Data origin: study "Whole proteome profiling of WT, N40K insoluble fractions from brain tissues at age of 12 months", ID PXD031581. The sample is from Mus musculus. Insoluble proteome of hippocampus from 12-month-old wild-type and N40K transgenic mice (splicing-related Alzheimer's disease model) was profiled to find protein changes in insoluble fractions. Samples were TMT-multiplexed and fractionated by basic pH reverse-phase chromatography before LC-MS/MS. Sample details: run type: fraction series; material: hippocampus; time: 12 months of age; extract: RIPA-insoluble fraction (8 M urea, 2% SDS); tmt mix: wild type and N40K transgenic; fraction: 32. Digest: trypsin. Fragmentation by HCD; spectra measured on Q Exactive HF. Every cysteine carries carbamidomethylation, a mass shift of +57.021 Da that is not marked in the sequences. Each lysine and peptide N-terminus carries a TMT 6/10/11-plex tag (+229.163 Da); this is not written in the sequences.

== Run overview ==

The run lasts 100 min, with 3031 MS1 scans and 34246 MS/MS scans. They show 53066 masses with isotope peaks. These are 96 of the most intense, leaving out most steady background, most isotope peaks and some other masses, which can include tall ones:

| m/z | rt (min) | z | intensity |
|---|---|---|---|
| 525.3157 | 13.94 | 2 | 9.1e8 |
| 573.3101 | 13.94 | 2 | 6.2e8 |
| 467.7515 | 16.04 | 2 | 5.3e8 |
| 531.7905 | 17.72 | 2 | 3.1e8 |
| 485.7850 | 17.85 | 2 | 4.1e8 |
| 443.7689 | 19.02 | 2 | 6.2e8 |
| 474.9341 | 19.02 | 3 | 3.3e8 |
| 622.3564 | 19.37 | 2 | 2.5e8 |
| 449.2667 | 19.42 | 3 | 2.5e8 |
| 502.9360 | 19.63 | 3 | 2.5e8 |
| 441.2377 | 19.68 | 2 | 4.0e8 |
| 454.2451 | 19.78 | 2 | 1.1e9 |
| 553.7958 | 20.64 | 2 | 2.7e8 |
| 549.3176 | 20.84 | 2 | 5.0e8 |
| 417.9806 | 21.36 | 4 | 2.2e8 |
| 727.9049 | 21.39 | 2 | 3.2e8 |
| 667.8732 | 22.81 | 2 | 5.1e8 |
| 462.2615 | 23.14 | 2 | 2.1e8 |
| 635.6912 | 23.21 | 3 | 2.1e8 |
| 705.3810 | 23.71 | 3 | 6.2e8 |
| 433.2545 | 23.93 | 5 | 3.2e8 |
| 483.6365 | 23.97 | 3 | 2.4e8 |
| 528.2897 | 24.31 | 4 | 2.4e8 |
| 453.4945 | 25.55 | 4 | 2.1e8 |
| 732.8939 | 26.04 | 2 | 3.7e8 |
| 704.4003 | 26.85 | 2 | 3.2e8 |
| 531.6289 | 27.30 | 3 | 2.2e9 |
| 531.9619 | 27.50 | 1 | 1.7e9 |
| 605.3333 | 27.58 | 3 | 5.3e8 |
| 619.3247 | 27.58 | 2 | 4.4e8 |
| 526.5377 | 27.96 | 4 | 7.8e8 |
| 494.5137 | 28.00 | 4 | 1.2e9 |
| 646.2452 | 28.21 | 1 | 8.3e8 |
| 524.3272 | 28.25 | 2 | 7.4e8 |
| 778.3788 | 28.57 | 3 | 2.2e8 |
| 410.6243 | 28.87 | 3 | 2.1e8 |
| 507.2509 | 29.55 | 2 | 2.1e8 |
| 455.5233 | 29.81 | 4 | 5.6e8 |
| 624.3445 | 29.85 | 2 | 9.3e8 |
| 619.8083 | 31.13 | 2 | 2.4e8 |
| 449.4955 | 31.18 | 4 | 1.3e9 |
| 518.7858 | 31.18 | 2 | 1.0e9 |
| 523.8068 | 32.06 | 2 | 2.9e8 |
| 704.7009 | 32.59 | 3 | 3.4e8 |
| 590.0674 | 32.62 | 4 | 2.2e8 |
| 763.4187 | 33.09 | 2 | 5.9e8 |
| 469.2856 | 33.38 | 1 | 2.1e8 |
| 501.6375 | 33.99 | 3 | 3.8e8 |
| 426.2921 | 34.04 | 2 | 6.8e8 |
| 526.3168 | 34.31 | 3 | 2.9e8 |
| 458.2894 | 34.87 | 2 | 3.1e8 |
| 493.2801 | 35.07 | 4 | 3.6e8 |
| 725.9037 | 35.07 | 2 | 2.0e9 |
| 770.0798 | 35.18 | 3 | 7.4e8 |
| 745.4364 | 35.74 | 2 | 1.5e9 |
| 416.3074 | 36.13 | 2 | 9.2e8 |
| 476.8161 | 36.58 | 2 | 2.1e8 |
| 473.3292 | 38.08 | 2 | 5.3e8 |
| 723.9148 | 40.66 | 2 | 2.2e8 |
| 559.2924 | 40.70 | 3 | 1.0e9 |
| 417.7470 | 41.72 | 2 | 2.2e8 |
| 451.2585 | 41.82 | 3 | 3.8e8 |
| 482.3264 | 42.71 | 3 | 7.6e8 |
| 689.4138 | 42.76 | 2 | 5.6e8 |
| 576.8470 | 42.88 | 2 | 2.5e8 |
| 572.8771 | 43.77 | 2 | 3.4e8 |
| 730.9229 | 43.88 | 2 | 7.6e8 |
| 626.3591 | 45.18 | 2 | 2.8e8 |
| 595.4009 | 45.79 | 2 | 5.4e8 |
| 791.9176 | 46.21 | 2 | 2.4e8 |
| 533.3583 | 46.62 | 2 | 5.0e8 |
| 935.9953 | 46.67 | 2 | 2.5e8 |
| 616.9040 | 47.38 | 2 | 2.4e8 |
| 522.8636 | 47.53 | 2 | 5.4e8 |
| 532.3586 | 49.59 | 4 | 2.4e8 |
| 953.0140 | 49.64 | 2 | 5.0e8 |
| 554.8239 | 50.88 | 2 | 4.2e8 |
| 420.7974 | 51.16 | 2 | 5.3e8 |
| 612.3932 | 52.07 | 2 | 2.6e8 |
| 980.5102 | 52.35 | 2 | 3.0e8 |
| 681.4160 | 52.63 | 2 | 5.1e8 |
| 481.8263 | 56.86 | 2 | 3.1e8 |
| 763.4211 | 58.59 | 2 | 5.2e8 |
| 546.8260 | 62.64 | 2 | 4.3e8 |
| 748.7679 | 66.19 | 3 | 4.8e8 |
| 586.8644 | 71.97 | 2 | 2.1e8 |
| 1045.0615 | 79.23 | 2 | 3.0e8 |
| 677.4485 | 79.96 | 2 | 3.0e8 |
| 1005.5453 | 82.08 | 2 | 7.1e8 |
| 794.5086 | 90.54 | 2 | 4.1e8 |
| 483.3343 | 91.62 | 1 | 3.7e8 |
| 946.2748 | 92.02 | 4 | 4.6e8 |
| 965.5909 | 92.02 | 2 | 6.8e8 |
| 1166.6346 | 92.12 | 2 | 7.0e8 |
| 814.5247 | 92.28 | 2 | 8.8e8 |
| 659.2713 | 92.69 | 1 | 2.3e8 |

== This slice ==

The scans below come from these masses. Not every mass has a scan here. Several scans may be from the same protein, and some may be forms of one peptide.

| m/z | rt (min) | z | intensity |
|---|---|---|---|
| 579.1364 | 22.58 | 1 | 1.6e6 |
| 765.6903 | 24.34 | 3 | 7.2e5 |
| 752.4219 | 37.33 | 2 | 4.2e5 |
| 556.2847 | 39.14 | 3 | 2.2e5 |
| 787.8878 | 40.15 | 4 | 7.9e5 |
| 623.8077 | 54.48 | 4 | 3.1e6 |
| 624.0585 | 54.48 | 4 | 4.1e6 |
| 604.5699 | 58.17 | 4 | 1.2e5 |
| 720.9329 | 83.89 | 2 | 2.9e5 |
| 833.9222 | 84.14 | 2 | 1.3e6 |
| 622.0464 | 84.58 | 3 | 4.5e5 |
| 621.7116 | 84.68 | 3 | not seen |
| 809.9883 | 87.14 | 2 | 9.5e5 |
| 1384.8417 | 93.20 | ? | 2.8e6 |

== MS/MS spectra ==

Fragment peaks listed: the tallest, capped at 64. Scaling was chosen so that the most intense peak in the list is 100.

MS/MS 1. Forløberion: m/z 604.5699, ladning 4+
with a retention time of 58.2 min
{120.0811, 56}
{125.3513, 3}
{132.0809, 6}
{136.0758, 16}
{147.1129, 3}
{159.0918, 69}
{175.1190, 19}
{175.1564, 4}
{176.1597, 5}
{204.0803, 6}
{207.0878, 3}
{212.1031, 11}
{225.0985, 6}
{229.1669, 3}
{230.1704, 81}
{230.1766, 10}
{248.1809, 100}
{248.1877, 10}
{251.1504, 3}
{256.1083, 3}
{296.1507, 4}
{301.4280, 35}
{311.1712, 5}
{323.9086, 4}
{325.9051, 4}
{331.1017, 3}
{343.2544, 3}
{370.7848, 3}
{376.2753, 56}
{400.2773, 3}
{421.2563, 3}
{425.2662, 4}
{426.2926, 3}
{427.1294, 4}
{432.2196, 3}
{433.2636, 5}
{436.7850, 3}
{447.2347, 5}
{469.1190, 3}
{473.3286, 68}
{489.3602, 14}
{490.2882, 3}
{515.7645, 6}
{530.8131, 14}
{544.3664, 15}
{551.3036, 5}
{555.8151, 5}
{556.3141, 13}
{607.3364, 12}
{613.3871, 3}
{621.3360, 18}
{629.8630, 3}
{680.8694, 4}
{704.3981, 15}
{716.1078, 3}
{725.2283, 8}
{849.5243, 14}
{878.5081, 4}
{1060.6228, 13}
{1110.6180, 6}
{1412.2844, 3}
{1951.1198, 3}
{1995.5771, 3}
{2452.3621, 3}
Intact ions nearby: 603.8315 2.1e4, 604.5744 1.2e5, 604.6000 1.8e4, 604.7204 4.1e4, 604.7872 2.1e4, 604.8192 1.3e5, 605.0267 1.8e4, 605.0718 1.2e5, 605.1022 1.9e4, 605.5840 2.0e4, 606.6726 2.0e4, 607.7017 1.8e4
What each peak is: cleaved tag (230.1704), imm. W (159.0918), y2 (473.3286), y1 (376.2753), imm. F (120.0811), b7++ (621.3360), imm. Y (136.0758), y3 (544.3664), y4 (704.3981), b6 (1110.6180), b6++ (555.8151), b3++ (433.2636)
Peptide call: KYDSTGMFHWCAPK (almost certain)
From: Calcium-activated potassium channel subunit alpha-1 (Kcnma1, Q08460)

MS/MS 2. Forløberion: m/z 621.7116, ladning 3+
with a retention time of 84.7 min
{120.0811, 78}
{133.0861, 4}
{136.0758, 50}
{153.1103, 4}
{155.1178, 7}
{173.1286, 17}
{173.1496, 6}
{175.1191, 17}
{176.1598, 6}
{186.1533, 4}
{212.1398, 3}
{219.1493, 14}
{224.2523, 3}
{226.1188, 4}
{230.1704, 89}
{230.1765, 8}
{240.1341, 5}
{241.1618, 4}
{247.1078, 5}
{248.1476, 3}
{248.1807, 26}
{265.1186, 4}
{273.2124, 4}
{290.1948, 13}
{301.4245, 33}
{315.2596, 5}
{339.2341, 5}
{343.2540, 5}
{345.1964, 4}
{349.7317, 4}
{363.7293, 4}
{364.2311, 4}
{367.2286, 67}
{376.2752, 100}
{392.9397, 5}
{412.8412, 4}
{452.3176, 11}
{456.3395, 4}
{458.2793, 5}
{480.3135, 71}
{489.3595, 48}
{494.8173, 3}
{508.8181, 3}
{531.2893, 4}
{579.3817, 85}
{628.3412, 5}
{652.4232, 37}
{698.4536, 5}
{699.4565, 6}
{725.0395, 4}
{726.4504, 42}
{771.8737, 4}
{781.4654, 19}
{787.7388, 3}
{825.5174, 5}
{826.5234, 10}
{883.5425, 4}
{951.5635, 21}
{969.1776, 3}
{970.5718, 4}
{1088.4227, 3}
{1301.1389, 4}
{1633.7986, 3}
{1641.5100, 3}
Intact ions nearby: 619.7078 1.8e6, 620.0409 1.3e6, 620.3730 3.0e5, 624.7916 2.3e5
What each peak is: y1 (376.2752), cleaved tag (230.1704), b3 (579.3817), imm. F (120.0811), b2 (480.3135), b1 (367.2286), imm. Y (136.0758), y2 (489.3595), b4 (726.4504), y3 (652.4232), b7-H2O (951.5635), y4 (781.4654), b3++ (290.1948), a2 (452.3176), b5 (825.5174), a1 (339.2341), a4 (698.4536), b4++ (363.7293)
Peptide call: HIVFVGSIEYLK (almost certain)
From: Calcium-activated potassium channel subunit alpha-1 (Kcnma1, Q08460)

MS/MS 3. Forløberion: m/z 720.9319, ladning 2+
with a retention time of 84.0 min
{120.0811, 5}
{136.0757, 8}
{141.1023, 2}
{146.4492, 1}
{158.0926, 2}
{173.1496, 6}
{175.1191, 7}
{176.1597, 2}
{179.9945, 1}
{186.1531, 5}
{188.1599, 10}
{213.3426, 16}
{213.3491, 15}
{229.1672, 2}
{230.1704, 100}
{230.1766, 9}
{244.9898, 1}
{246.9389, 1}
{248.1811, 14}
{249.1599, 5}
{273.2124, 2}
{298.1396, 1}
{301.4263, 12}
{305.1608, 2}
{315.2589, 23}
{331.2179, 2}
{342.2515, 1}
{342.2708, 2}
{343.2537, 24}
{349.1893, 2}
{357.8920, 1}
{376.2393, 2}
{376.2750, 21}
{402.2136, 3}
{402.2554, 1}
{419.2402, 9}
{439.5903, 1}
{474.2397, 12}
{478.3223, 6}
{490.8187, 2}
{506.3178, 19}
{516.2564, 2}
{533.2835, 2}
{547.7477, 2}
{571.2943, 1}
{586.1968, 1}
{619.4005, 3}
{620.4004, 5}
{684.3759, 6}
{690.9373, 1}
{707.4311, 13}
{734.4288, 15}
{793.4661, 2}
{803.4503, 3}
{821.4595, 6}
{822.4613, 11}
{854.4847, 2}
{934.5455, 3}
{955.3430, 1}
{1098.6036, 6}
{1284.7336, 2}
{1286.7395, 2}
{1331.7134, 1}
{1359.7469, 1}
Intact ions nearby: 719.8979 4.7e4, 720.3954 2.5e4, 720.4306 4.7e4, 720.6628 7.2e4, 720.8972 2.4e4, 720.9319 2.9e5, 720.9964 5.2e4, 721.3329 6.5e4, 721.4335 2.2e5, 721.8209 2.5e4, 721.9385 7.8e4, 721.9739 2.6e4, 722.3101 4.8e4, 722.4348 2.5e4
What each peak is: cleaved tag (230.1704), b1 (343.2537), a1 (315.2589), y1 (376.2750), b2 (506.3178), b4 (734.4288), y4 (707.4311), y5 (822.4613), imm. Y (136.0757), y7 (1098.6036), a2 (478.3223), b5 (821.4595), y3 (620.4004), b6 (934.5455), b3 (619.4005), b5-H2O (803.4503), a5 (793.4661)
Peptide call: IYIDSLMK (almost certain)
From: E3 ubiquitin-protein ligase CBL-B (Cblb, Q3TTA7)

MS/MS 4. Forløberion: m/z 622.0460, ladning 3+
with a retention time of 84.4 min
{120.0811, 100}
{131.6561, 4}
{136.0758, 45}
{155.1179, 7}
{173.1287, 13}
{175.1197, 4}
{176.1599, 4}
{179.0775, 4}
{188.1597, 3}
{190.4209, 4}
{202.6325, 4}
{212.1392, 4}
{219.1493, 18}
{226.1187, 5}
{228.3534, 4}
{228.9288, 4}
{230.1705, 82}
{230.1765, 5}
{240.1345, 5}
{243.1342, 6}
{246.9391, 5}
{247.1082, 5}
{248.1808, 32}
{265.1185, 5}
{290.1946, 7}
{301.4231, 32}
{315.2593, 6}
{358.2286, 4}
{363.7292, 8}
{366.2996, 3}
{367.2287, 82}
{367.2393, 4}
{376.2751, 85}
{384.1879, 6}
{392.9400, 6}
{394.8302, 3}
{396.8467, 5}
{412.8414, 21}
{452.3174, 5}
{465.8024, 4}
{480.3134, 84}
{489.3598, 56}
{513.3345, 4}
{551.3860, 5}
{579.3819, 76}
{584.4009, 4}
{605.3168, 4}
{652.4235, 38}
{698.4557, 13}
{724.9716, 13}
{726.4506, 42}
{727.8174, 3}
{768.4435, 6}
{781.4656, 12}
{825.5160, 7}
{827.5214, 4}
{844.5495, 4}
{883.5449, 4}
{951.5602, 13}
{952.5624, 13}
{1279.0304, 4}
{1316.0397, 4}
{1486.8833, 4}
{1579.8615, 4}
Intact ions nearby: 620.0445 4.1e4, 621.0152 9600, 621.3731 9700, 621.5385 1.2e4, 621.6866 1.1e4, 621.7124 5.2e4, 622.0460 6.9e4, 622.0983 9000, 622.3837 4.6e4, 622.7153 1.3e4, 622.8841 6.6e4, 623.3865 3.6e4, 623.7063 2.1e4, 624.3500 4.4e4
What each peak is: imm. F (120.0811), y1 (376.2751), b2 (480.3134), b1 (367.2287), cleaved tag (230.1705), b3 (579.3819), y2 (489.3598), imm. Y (136.0758), b4 (726.4506), y3 (652.4235), a4 (698.4557), b7-H2O iso1 (952.5624), b7-H2O (951.5602), y4 (781.4656), b4++ (363.7292), b3++ (290.1946), b5 (825.5160), int. IE (243.1342), a2 (452.3174), a3 (551.3860)
Peptide call: HIVFVGSIEYLK selected as M+1 (almost certain)
From: Calcium-activated potassium channel subunit alpha-1 (Kcnma1, Q08460)

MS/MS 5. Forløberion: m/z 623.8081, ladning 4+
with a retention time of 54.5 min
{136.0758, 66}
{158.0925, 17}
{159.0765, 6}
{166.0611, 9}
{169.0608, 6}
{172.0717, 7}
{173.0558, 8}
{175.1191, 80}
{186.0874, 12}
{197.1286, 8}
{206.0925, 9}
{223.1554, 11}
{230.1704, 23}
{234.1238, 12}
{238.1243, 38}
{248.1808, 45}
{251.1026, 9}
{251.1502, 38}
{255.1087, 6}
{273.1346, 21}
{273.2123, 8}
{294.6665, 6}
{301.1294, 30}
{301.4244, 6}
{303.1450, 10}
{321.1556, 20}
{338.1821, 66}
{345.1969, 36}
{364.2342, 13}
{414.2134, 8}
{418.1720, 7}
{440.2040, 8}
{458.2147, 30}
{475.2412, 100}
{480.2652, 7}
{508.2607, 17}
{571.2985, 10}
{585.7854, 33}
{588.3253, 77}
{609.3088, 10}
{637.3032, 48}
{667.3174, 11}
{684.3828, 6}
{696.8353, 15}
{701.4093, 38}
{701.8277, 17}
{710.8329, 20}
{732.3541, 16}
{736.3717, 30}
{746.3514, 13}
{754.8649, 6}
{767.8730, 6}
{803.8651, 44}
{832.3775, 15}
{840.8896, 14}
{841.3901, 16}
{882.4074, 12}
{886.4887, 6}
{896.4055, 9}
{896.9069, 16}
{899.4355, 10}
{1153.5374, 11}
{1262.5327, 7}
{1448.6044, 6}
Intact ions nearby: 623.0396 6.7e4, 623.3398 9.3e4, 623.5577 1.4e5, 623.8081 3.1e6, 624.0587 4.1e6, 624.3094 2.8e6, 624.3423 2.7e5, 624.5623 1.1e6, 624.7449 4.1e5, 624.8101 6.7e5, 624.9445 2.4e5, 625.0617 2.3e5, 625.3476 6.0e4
What each peak is: y3 (475.2412), y1 (175.1191), y4 (588.3253), y2 (338.1821), imm. Y (136.0758), b3 (637.3032), b11++ (803.8651), y3++ (238.1243), y5 (701.4093), int. LH (251.1502), b1 (345.1969), b7++ (585.7854), b4 (736.3717), y3-NH3 (458.2147), int. HY (301.1294), cleaved tag (230.1704), int. HY-CO (273.1346), y2-NH3 (321.1556), b9++ (710.8329), b2 (508.2607), y1-NH3 (158.0925), b9-H2O++ (701.8277), b13++ iso1 (896.9069), b12++ (832.3775), b10++ (746.3514), int. LLH (364.2342), int. GQ (186.0874), b7-NH3 (1153.5374), int. LH-CO (223.1554), b8++ (667.3174), a3 (609.3088), b5 (899.4355), y4-NH3 (571.2985), b13++ (896.4055), int. YS (251.1026), int. DG (173.0558), int. LHY (414.2134), a2 (480.2652), y4++ (294.6665), int. SA (159.0765), y5-NH3 (684.3828), y7 (886.4887)
Peptide call: DYEVYRDYSADGQLLHYR (almost certain)
From: Rho GTPase-activating protein 39 (Arhgap39, P59281)

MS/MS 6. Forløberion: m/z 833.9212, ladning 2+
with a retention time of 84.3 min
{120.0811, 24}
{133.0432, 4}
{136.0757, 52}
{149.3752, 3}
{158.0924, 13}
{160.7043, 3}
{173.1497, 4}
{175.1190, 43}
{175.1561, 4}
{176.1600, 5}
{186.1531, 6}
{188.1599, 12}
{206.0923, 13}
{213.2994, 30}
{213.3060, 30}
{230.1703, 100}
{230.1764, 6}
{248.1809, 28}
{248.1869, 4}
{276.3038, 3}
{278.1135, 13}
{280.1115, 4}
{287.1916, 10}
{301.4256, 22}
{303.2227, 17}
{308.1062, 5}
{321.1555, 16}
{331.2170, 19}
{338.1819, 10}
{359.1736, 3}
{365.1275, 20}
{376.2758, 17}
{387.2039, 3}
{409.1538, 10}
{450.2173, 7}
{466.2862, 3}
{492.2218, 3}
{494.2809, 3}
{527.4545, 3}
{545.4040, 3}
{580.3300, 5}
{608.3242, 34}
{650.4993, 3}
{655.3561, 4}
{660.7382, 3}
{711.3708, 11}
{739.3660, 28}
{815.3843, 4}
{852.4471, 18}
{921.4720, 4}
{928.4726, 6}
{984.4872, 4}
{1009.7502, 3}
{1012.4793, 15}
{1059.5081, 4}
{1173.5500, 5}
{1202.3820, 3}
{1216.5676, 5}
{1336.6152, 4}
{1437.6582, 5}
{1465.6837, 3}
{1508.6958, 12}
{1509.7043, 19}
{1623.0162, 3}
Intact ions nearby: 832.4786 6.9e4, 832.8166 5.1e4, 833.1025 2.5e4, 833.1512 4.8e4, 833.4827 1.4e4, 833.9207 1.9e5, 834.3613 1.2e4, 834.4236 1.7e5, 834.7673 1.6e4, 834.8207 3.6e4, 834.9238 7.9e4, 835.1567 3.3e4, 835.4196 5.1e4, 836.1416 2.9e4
What each peak is: cleaved tag (230.1703), imm. Y (136.0757), y1 (175.1190), b3 (608.3242), b4 (739.3660), imm. F (120.0811), int. CFG (365.1275), b1 (331.2170), b5 (852.4471), a1 (303.2227), y2-NH3 (321.1555), b6 (1012.4793), int. YN (278.1135), y1-NH3 (158.0924), a4 (711.3708), int. YNM (409.1538), y2 (338.1819), y7 (928.4726), b8 (1216.5676), y9 (1173.5500), a3 (580.3300), int. CF (308.1062), y6 (815.3843), y10 (1336.6152), y5 (655.3561), imm. C(cam) (133.0432), y8 (1059.5081), int. CF-CO (280.1115), a6 (984.4872), a2 (466.2862), b2 (494.2809), int. NML (359.1736)
Peptide call: TYNMLCFGIYR (almost certain)
From: Calcium-activated potassium channel subunit alpha-1 (Kcnma1, Q08460)

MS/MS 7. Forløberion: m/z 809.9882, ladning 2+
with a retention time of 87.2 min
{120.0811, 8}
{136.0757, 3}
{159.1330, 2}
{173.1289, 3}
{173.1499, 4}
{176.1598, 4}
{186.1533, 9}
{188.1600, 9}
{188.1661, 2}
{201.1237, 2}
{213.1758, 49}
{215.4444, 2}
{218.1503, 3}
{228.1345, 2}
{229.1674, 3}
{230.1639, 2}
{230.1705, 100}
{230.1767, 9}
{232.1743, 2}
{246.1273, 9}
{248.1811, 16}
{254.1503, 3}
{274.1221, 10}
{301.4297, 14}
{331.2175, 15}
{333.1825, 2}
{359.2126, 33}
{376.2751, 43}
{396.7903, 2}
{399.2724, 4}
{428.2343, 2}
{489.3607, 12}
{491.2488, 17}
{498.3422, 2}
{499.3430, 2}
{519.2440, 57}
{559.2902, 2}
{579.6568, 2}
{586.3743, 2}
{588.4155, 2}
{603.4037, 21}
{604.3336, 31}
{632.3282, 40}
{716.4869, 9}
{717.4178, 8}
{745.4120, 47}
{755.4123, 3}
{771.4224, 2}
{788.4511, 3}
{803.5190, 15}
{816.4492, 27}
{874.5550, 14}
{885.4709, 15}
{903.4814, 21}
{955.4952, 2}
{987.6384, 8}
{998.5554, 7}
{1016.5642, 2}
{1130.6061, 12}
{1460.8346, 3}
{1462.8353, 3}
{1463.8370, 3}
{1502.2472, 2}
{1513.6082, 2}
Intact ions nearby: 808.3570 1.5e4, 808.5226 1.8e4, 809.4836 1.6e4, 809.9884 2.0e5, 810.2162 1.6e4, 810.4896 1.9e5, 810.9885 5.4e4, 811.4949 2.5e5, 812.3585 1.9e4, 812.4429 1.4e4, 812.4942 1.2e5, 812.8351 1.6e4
What each peak is: cleaved tag (230.1705), b2 (519.2440), b4 (745.4120), y1 (376.2751), b3 (632.3282), b1 (359.2126), a3 (604.3336), b5 (816.4492), b6 (903.4814), y3 (603.4037), a2 (491.2488), a1 (331.2175), y5 (803.5190), b6-H2O (885.4709), y6 (874.5550), b8 (1130.6061), y2 (489.3607), int. CI (274.1221), y4 (716.4869), int. CI-CO (246.1273), y7 (987.6384), a4 (717.4178), b7-H2O (998.5554), a5 (788.4511), int. SL-CO (173.1289), int. LN (228.1345), y3-NH3 (586.3743), b7 (1016.5642), int. SL (201.1237)
Peptide call: ECILASLNIK (almost certain)
From: Calcium-activated potassium channel subunit alpha-1 (Kcnma1, Q08460)

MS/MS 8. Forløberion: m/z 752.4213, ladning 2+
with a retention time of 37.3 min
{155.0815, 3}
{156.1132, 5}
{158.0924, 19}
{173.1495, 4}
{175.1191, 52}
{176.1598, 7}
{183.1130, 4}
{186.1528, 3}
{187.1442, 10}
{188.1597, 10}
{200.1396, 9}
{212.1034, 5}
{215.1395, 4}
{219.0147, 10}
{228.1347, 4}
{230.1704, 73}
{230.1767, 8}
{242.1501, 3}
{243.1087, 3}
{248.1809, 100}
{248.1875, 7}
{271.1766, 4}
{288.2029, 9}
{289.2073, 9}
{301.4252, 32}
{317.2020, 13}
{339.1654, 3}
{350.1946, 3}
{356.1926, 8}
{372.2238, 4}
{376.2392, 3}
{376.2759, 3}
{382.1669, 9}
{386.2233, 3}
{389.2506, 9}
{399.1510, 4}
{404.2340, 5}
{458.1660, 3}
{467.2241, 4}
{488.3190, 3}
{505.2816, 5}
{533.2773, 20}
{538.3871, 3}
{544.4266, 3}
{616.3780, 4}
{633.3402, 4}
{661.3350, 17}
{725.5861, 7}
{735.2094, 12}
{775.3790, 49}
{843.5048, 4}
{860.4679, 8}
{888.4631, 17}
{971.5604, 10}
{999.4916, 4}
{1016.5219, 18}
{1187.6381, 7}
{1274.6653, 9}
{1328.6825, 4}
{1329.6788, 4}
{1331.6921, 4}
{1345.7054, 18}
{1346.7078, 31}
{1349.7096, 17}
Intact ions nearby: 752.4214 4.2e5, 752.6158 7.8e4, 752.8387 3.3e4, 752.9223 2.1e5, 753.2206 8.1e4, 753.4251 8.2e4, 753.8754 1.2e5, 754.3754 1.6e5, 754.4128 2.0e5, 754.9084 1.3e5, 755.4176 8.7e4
What each peak is: cleaved tag (230.1704), y1 (175.1191), b5 (775.3790), b3 (533.2773), y1-NH3 (158.0924), b7 (1016.5219), b6 (888.4631), b4 (661.3350), b1 (317.2020), y8 (971.5604), a1 (289.2073), y2 (288.2029), y3 (389.2506), int. QNL (356.1926), a6 (860.4679), y10 (1187.6381), b2 (404.2340), a3 (505.2816), y5 (616.3780), y2-NH3 (271.1766), a4 (633.3402), y7 (843.5048), y3-NH3 (372.2238), b7-NH3 (999.4916), b2-H2O (386.2233), a2 (376.2392), y4 (488.3190)
Peptide call: SSEQNLQVTLR (almost certain)
From: Pleckstrin homology domain-containing family M member 3 (Plekhm3, Q8BM47)

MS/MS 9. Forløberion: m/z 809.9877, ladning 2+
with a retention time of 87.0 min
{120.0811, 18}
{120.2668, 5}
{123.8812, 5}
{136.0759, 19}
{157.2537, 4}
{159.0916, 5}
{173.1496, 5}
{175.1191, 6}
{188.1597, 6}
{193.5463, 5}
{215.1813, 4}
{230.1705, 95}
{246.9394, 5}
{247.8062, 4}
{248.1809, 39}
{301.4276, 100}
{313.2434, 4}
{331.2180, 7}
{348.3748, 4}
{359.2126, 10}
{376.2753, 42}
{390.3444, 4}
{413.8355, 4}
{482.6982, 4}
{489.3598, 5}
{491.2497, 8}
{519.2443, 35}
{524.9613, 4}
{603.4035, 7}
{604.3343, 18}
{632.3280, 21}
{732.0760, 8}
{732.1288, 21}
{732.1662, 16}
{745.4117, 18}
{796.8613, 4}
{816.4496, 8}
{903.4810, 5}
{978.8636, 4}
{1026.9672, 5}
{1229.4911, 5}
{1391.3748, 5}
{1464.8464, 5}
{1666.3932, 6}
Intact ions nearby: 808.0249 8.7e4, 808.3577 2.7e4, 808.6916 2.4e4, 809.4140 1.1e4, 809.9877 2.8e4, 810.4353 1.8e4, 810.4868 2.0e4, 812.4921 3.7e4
The same precursor as scan 7 and at about the same time. The peaks in common include that scan's b2, b3, b4, b5, b6, y1, y2 and y3.
What each peak is: cleaved tag (230.1705), y1 (376.2753), b2 (519.2443), b3 (632.3280), b4 (745.4117), a3 (604.3343), b1 (359.2126), b5 (816.4496), a2 (491.2497), y3 (603.4035), a1 (331.2180), b6 (903.4810), y2 (489.3598)
Peptide call: ECILASLNIK (almost certain)
From: Calcium-activated potassium channel subunit alpha-1 (Kcnma1, Q08460)

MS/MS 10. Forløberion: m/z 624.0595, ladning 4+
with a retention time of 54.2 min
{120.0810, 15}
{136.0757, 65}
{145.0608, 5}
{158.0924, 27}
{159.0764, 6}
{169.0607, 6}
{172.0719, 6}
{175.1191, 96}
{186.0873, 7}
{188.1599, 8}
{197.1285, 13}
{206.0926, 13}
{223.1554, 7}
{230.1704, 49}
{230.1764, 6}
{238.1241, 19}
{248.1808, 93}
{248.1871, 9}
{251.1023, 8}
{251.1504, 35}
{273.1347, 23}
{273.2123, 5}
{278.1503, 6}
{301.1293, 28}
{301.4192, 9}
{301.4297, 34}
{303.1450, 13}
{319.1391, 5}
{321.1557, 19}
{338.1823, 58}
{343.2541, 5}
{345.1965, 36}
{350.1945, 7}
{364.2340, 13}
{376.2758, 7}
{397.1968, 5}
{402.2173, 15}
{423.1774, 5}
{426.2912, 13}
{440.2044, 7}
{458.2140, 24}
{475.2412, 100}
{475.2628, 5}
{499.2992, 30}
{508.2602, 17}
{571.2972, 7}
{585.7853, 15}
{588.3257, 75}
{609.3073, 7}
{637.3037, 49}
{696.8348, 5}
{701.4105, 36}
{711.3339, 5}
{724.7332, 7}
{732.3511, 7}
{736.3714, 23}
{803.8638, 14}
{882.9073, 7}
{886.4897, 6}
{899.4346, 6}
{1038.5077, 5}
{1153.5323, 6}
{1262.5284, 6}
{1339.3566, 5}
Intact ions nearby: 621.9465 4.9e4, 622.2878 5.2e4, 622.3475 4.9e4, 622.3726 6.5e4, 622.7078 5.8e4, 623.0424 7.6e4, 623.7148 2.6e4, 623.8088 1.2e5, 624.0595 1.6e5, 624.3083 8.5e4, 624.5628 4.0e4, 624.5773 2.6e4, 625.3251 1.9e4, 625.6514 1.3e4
What each peak is: y3 (475.2412), y1 (175.1191), y4 (588.3257), imm. Y (136.0757), y2 (338.1823), b3 (637.3037), cleaved tag (230.1704), y5 (701.4105), b1 (345.1965), int. LH (251.1504), int. HY (301.1293), y1-NH3 (158.0924), y3-NH3 (458.2140), int. HY-CO (273.1347), b4 (736.3714), y3++ (238.1241), y2-NH3 (321.1557), b2 (508.2602), b7++ (585.7853), b11++ (803.8638), int. LLH (364.2340), int. YS (251.1023), int. GQ (186.0873), int. LH-CO (223.1554), y4-NH3 (571.2972), a3 (609.3073), y7 (886.4897), b5 (899.4346), b7-NH3 (1153.5323), int. SA (159.0764), b6-NH3 (1038.5077)
Peptide call: DYEVYRDYSADGQLLHYR selected as M+1 (almost certain)
From: Rho GTPase-activating protein 39 (Arhgap39, P59281)

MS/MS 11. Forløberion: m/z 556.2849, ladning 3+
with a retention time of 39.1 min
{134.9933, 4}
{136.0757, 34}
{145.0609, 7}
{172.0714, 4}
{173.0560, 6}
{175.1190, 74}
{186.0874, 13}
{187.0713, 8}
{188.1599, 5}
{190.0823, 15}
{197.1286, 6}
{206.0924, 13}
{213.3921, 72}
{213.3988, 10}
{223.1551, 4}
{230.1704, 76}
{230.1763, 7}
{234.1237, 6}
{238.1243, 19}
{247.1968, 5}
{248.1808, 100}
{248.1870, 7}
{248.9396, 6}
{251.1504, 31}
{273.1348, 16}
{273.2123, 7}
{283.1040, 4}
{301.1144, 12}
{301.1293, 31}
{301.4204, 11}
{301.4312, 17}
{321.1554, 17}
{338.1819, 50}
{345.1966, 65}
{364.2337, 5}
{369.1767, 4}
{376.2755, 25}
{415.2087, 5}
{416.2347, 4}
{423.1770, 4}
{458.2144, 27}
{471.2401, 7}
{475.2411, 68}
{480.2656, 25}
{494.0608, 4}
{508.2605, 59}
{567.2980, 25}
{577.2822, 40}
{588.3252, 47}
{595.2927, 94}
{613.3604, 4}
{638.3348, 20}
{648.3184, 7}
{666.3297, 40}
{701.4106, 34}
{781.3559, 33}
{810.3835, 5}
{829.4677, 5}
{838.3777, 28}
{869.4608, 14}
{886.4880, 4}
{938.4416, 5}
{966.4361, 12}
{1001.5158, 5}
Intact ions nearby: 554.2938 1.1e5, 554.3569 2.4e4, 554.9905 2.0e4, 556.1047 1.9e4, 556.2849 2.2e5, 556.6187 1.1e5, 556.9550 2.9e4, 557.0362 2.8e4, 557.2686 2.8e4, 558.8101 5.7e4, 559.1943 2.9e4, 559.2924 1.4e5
Relative to scan 5, this peptide measures about 825.37 Da lighter. The peaks in common include scan 5's b2, y1, y2, y3, y3++, y4, y5 and y7.
What each peak is: b3 (595.2927), cleaved tag (230.1704), y1 (175.1190), y3 (475.2411), b1 (345.1966), b2 (508.2605), y2 (338.1819), y4 (588.3252), b4 (666.3297), b3-H2O (577.2822), imm. Y (136.0757), y5 (701.4106), b5 (781.3559), int. LH (251.1504), int. HY (301.1293), b6 (838.3777), y3-NH3 (458.2144), a2 (480.2656), a3 (567.2980), a4 (638.3348), y3++ (238.1243), y2-NH3 (321.1554), int. HY-CO (273.1348), y7-NH3 (869.4608), int. GQ (186.0874), b7 (966.4361), int. DGQ (301.1144), int. AD (187.0713), int. DG-CO (145.0609), b4-H2O (648.3184), int. DG (173.0560), a6 (810.3835), a7 (938.4416), y6 (829.4677), y8 (1001.5158), int. LLH (364.2337), int. LH-CO (223.1551), y7 (886.4880)
Peptide call: DYSADGQLLHYR (almost certain)
From: Rho GTPase-activating protein 39 (Arhgap39, P59281)

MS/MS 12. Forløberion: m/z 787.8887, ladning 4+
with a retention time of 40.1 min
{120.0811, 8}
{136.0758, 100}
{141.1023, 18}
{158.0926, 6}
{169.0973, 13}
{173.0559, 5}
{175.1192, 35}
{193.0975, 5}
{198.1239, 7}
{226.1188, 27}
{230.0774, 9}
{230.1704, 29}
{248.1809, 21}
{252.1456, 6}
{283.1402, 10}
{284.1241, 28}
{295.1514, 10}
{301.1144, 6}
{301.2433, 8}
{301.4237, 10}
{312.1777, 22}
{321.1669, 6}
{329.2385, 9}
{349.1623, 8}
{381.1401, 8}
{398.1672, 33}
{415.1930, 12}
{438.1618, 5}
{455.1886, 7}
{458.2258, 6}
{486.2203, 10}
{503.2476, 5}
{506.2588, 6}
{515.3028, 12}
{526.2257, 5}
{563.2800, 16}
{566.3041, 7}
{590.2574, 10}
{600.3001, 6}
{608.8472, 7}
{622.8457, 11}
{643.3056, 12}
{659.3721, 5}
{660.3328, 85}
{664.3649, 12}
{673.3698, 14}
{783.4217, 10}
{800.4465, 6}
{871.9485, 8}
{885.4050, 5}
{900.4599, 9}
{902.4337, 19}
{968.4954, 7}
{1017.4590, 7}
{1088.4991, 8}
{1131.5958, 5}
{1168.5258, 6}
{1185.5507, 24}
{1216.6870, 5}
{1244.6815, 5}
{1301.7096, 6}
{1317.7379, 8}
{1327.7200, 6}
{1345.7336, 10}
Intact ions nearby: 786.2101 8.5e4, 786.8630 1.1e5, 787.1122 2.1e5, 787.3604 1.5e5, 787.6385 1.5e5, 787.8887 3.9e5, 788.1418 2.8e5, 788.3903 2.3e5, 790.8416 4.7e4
What each peak is: imm. Y (136.0758), y6 (660.3328), y1 (175.1192), int. PQGN(deam) (398.1672), cleaved tag (230.1704), int. PAD (284.1241), int. PQ (226.1188), y11 (1185.5507), y2 (312.1777), y8 (902.4337), int. PA-CO (141.1023), y5 (563.2800), b10++ (673.3698), int. PA (169.0973), b3 (515.3028), y6-NH3 (643.3056), b10-H2O++ (664.3649), b9++ (622.8457), int. PGGHH (486.2203), int. PQG (283.1402), b10 (1345.7336), y2-NH3 (295.1514), b5-NH3 (783.4217), int. DN (230.0774), b1 (329.2385), b15++ (900.4599), b14++ (871.9485), a10 (1317.7379), imm. F (120.0811), a1 (301.2433), int. PGGH (349.1623), y10 (1088.4991), b8++ (566.3041), y9 (1017.4590), int. DNQP (455.1886), int. PQ-CO (198.1239), b10-H2O (1327.7200), y11-NH3 (1168.5258), b5 (800.4465), int. QGN(deam) (301.1144), y4 (506.2588), y1-NH3 (158.0926), int. GN(deam) (173.0559), int. PADNQ (526.2257), a9 (1216.6870), y8-NH3 (885.4050), b9 (1244.6815), b8 (1131.5958)
Peptide call: VADREPSFLTPQGN(deam)GYPADNQPGGHHR selected as M+1 (highly likely); VADREPSFLTPQ(deam)GNGYPADNQPGGHHR selected as M+1 (less likely)
From: Rho GTPase-activating protein 39 (Arhgap39, P59281)

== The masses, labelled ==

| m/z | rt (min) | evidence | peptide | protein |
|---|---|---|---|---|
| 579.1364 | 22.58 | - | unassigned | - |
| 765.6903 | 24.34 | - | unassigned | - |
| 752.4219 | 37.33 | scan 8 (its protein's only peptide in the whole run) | SSEQNLQVTLR | Plekhm3 (rests on one peptide) |
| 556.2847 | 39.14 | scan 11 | DYSADGQLLHYR | Arhgap39 |
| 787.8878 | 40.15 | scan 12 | VADREPSFLTPQGN(deam)GYPADNQPGGHHR selected as M+1 | Arhgap39 |
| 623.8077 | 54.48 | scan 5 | DYEVYRDYSADGQLLHYR | Arhgap39 |
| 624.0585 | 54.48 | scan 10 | DYEVYRDYSADGQLLHYR selected as M+1 | Arhgap39 |
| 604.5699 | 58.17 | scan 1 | KYDSTGMFHWCAPK | Kcnma1 |
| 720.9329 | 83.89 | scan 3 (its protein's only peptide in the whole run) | IYIDSLMK | Cblb (rests on one peptide) |
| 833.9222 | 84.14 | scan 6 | TYNMLCFGIYR | Kcnma1 |
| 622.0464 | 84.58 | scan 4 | HIVFVGSIEYLK selected as M+1 | Kcnma1 |
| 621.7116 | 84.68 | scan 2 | HIVFVGSIEYLK | Kcnma1 |
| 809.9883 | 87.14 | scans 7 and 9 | ECILASLNIK | Kcnma1 |
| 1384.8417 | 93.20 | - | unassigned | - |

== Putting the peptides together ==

- Scans 1, 2, 4, 6, 7 and 9: 4 peptides of Calcium-activated potassium channel subunit alpha-1 (Kcnma1, Q08460). These scans cover residues 754-767, 822-833, 888-897 and 1102-1112 of its 1209 residues.
- Scans 5, 10, 11 and 12: 3 peptides of Rho GTPase-activating protein 39 (Arhgap39, P59281). These scans cover residues 178-195 and 213-239 of its 1107 residues.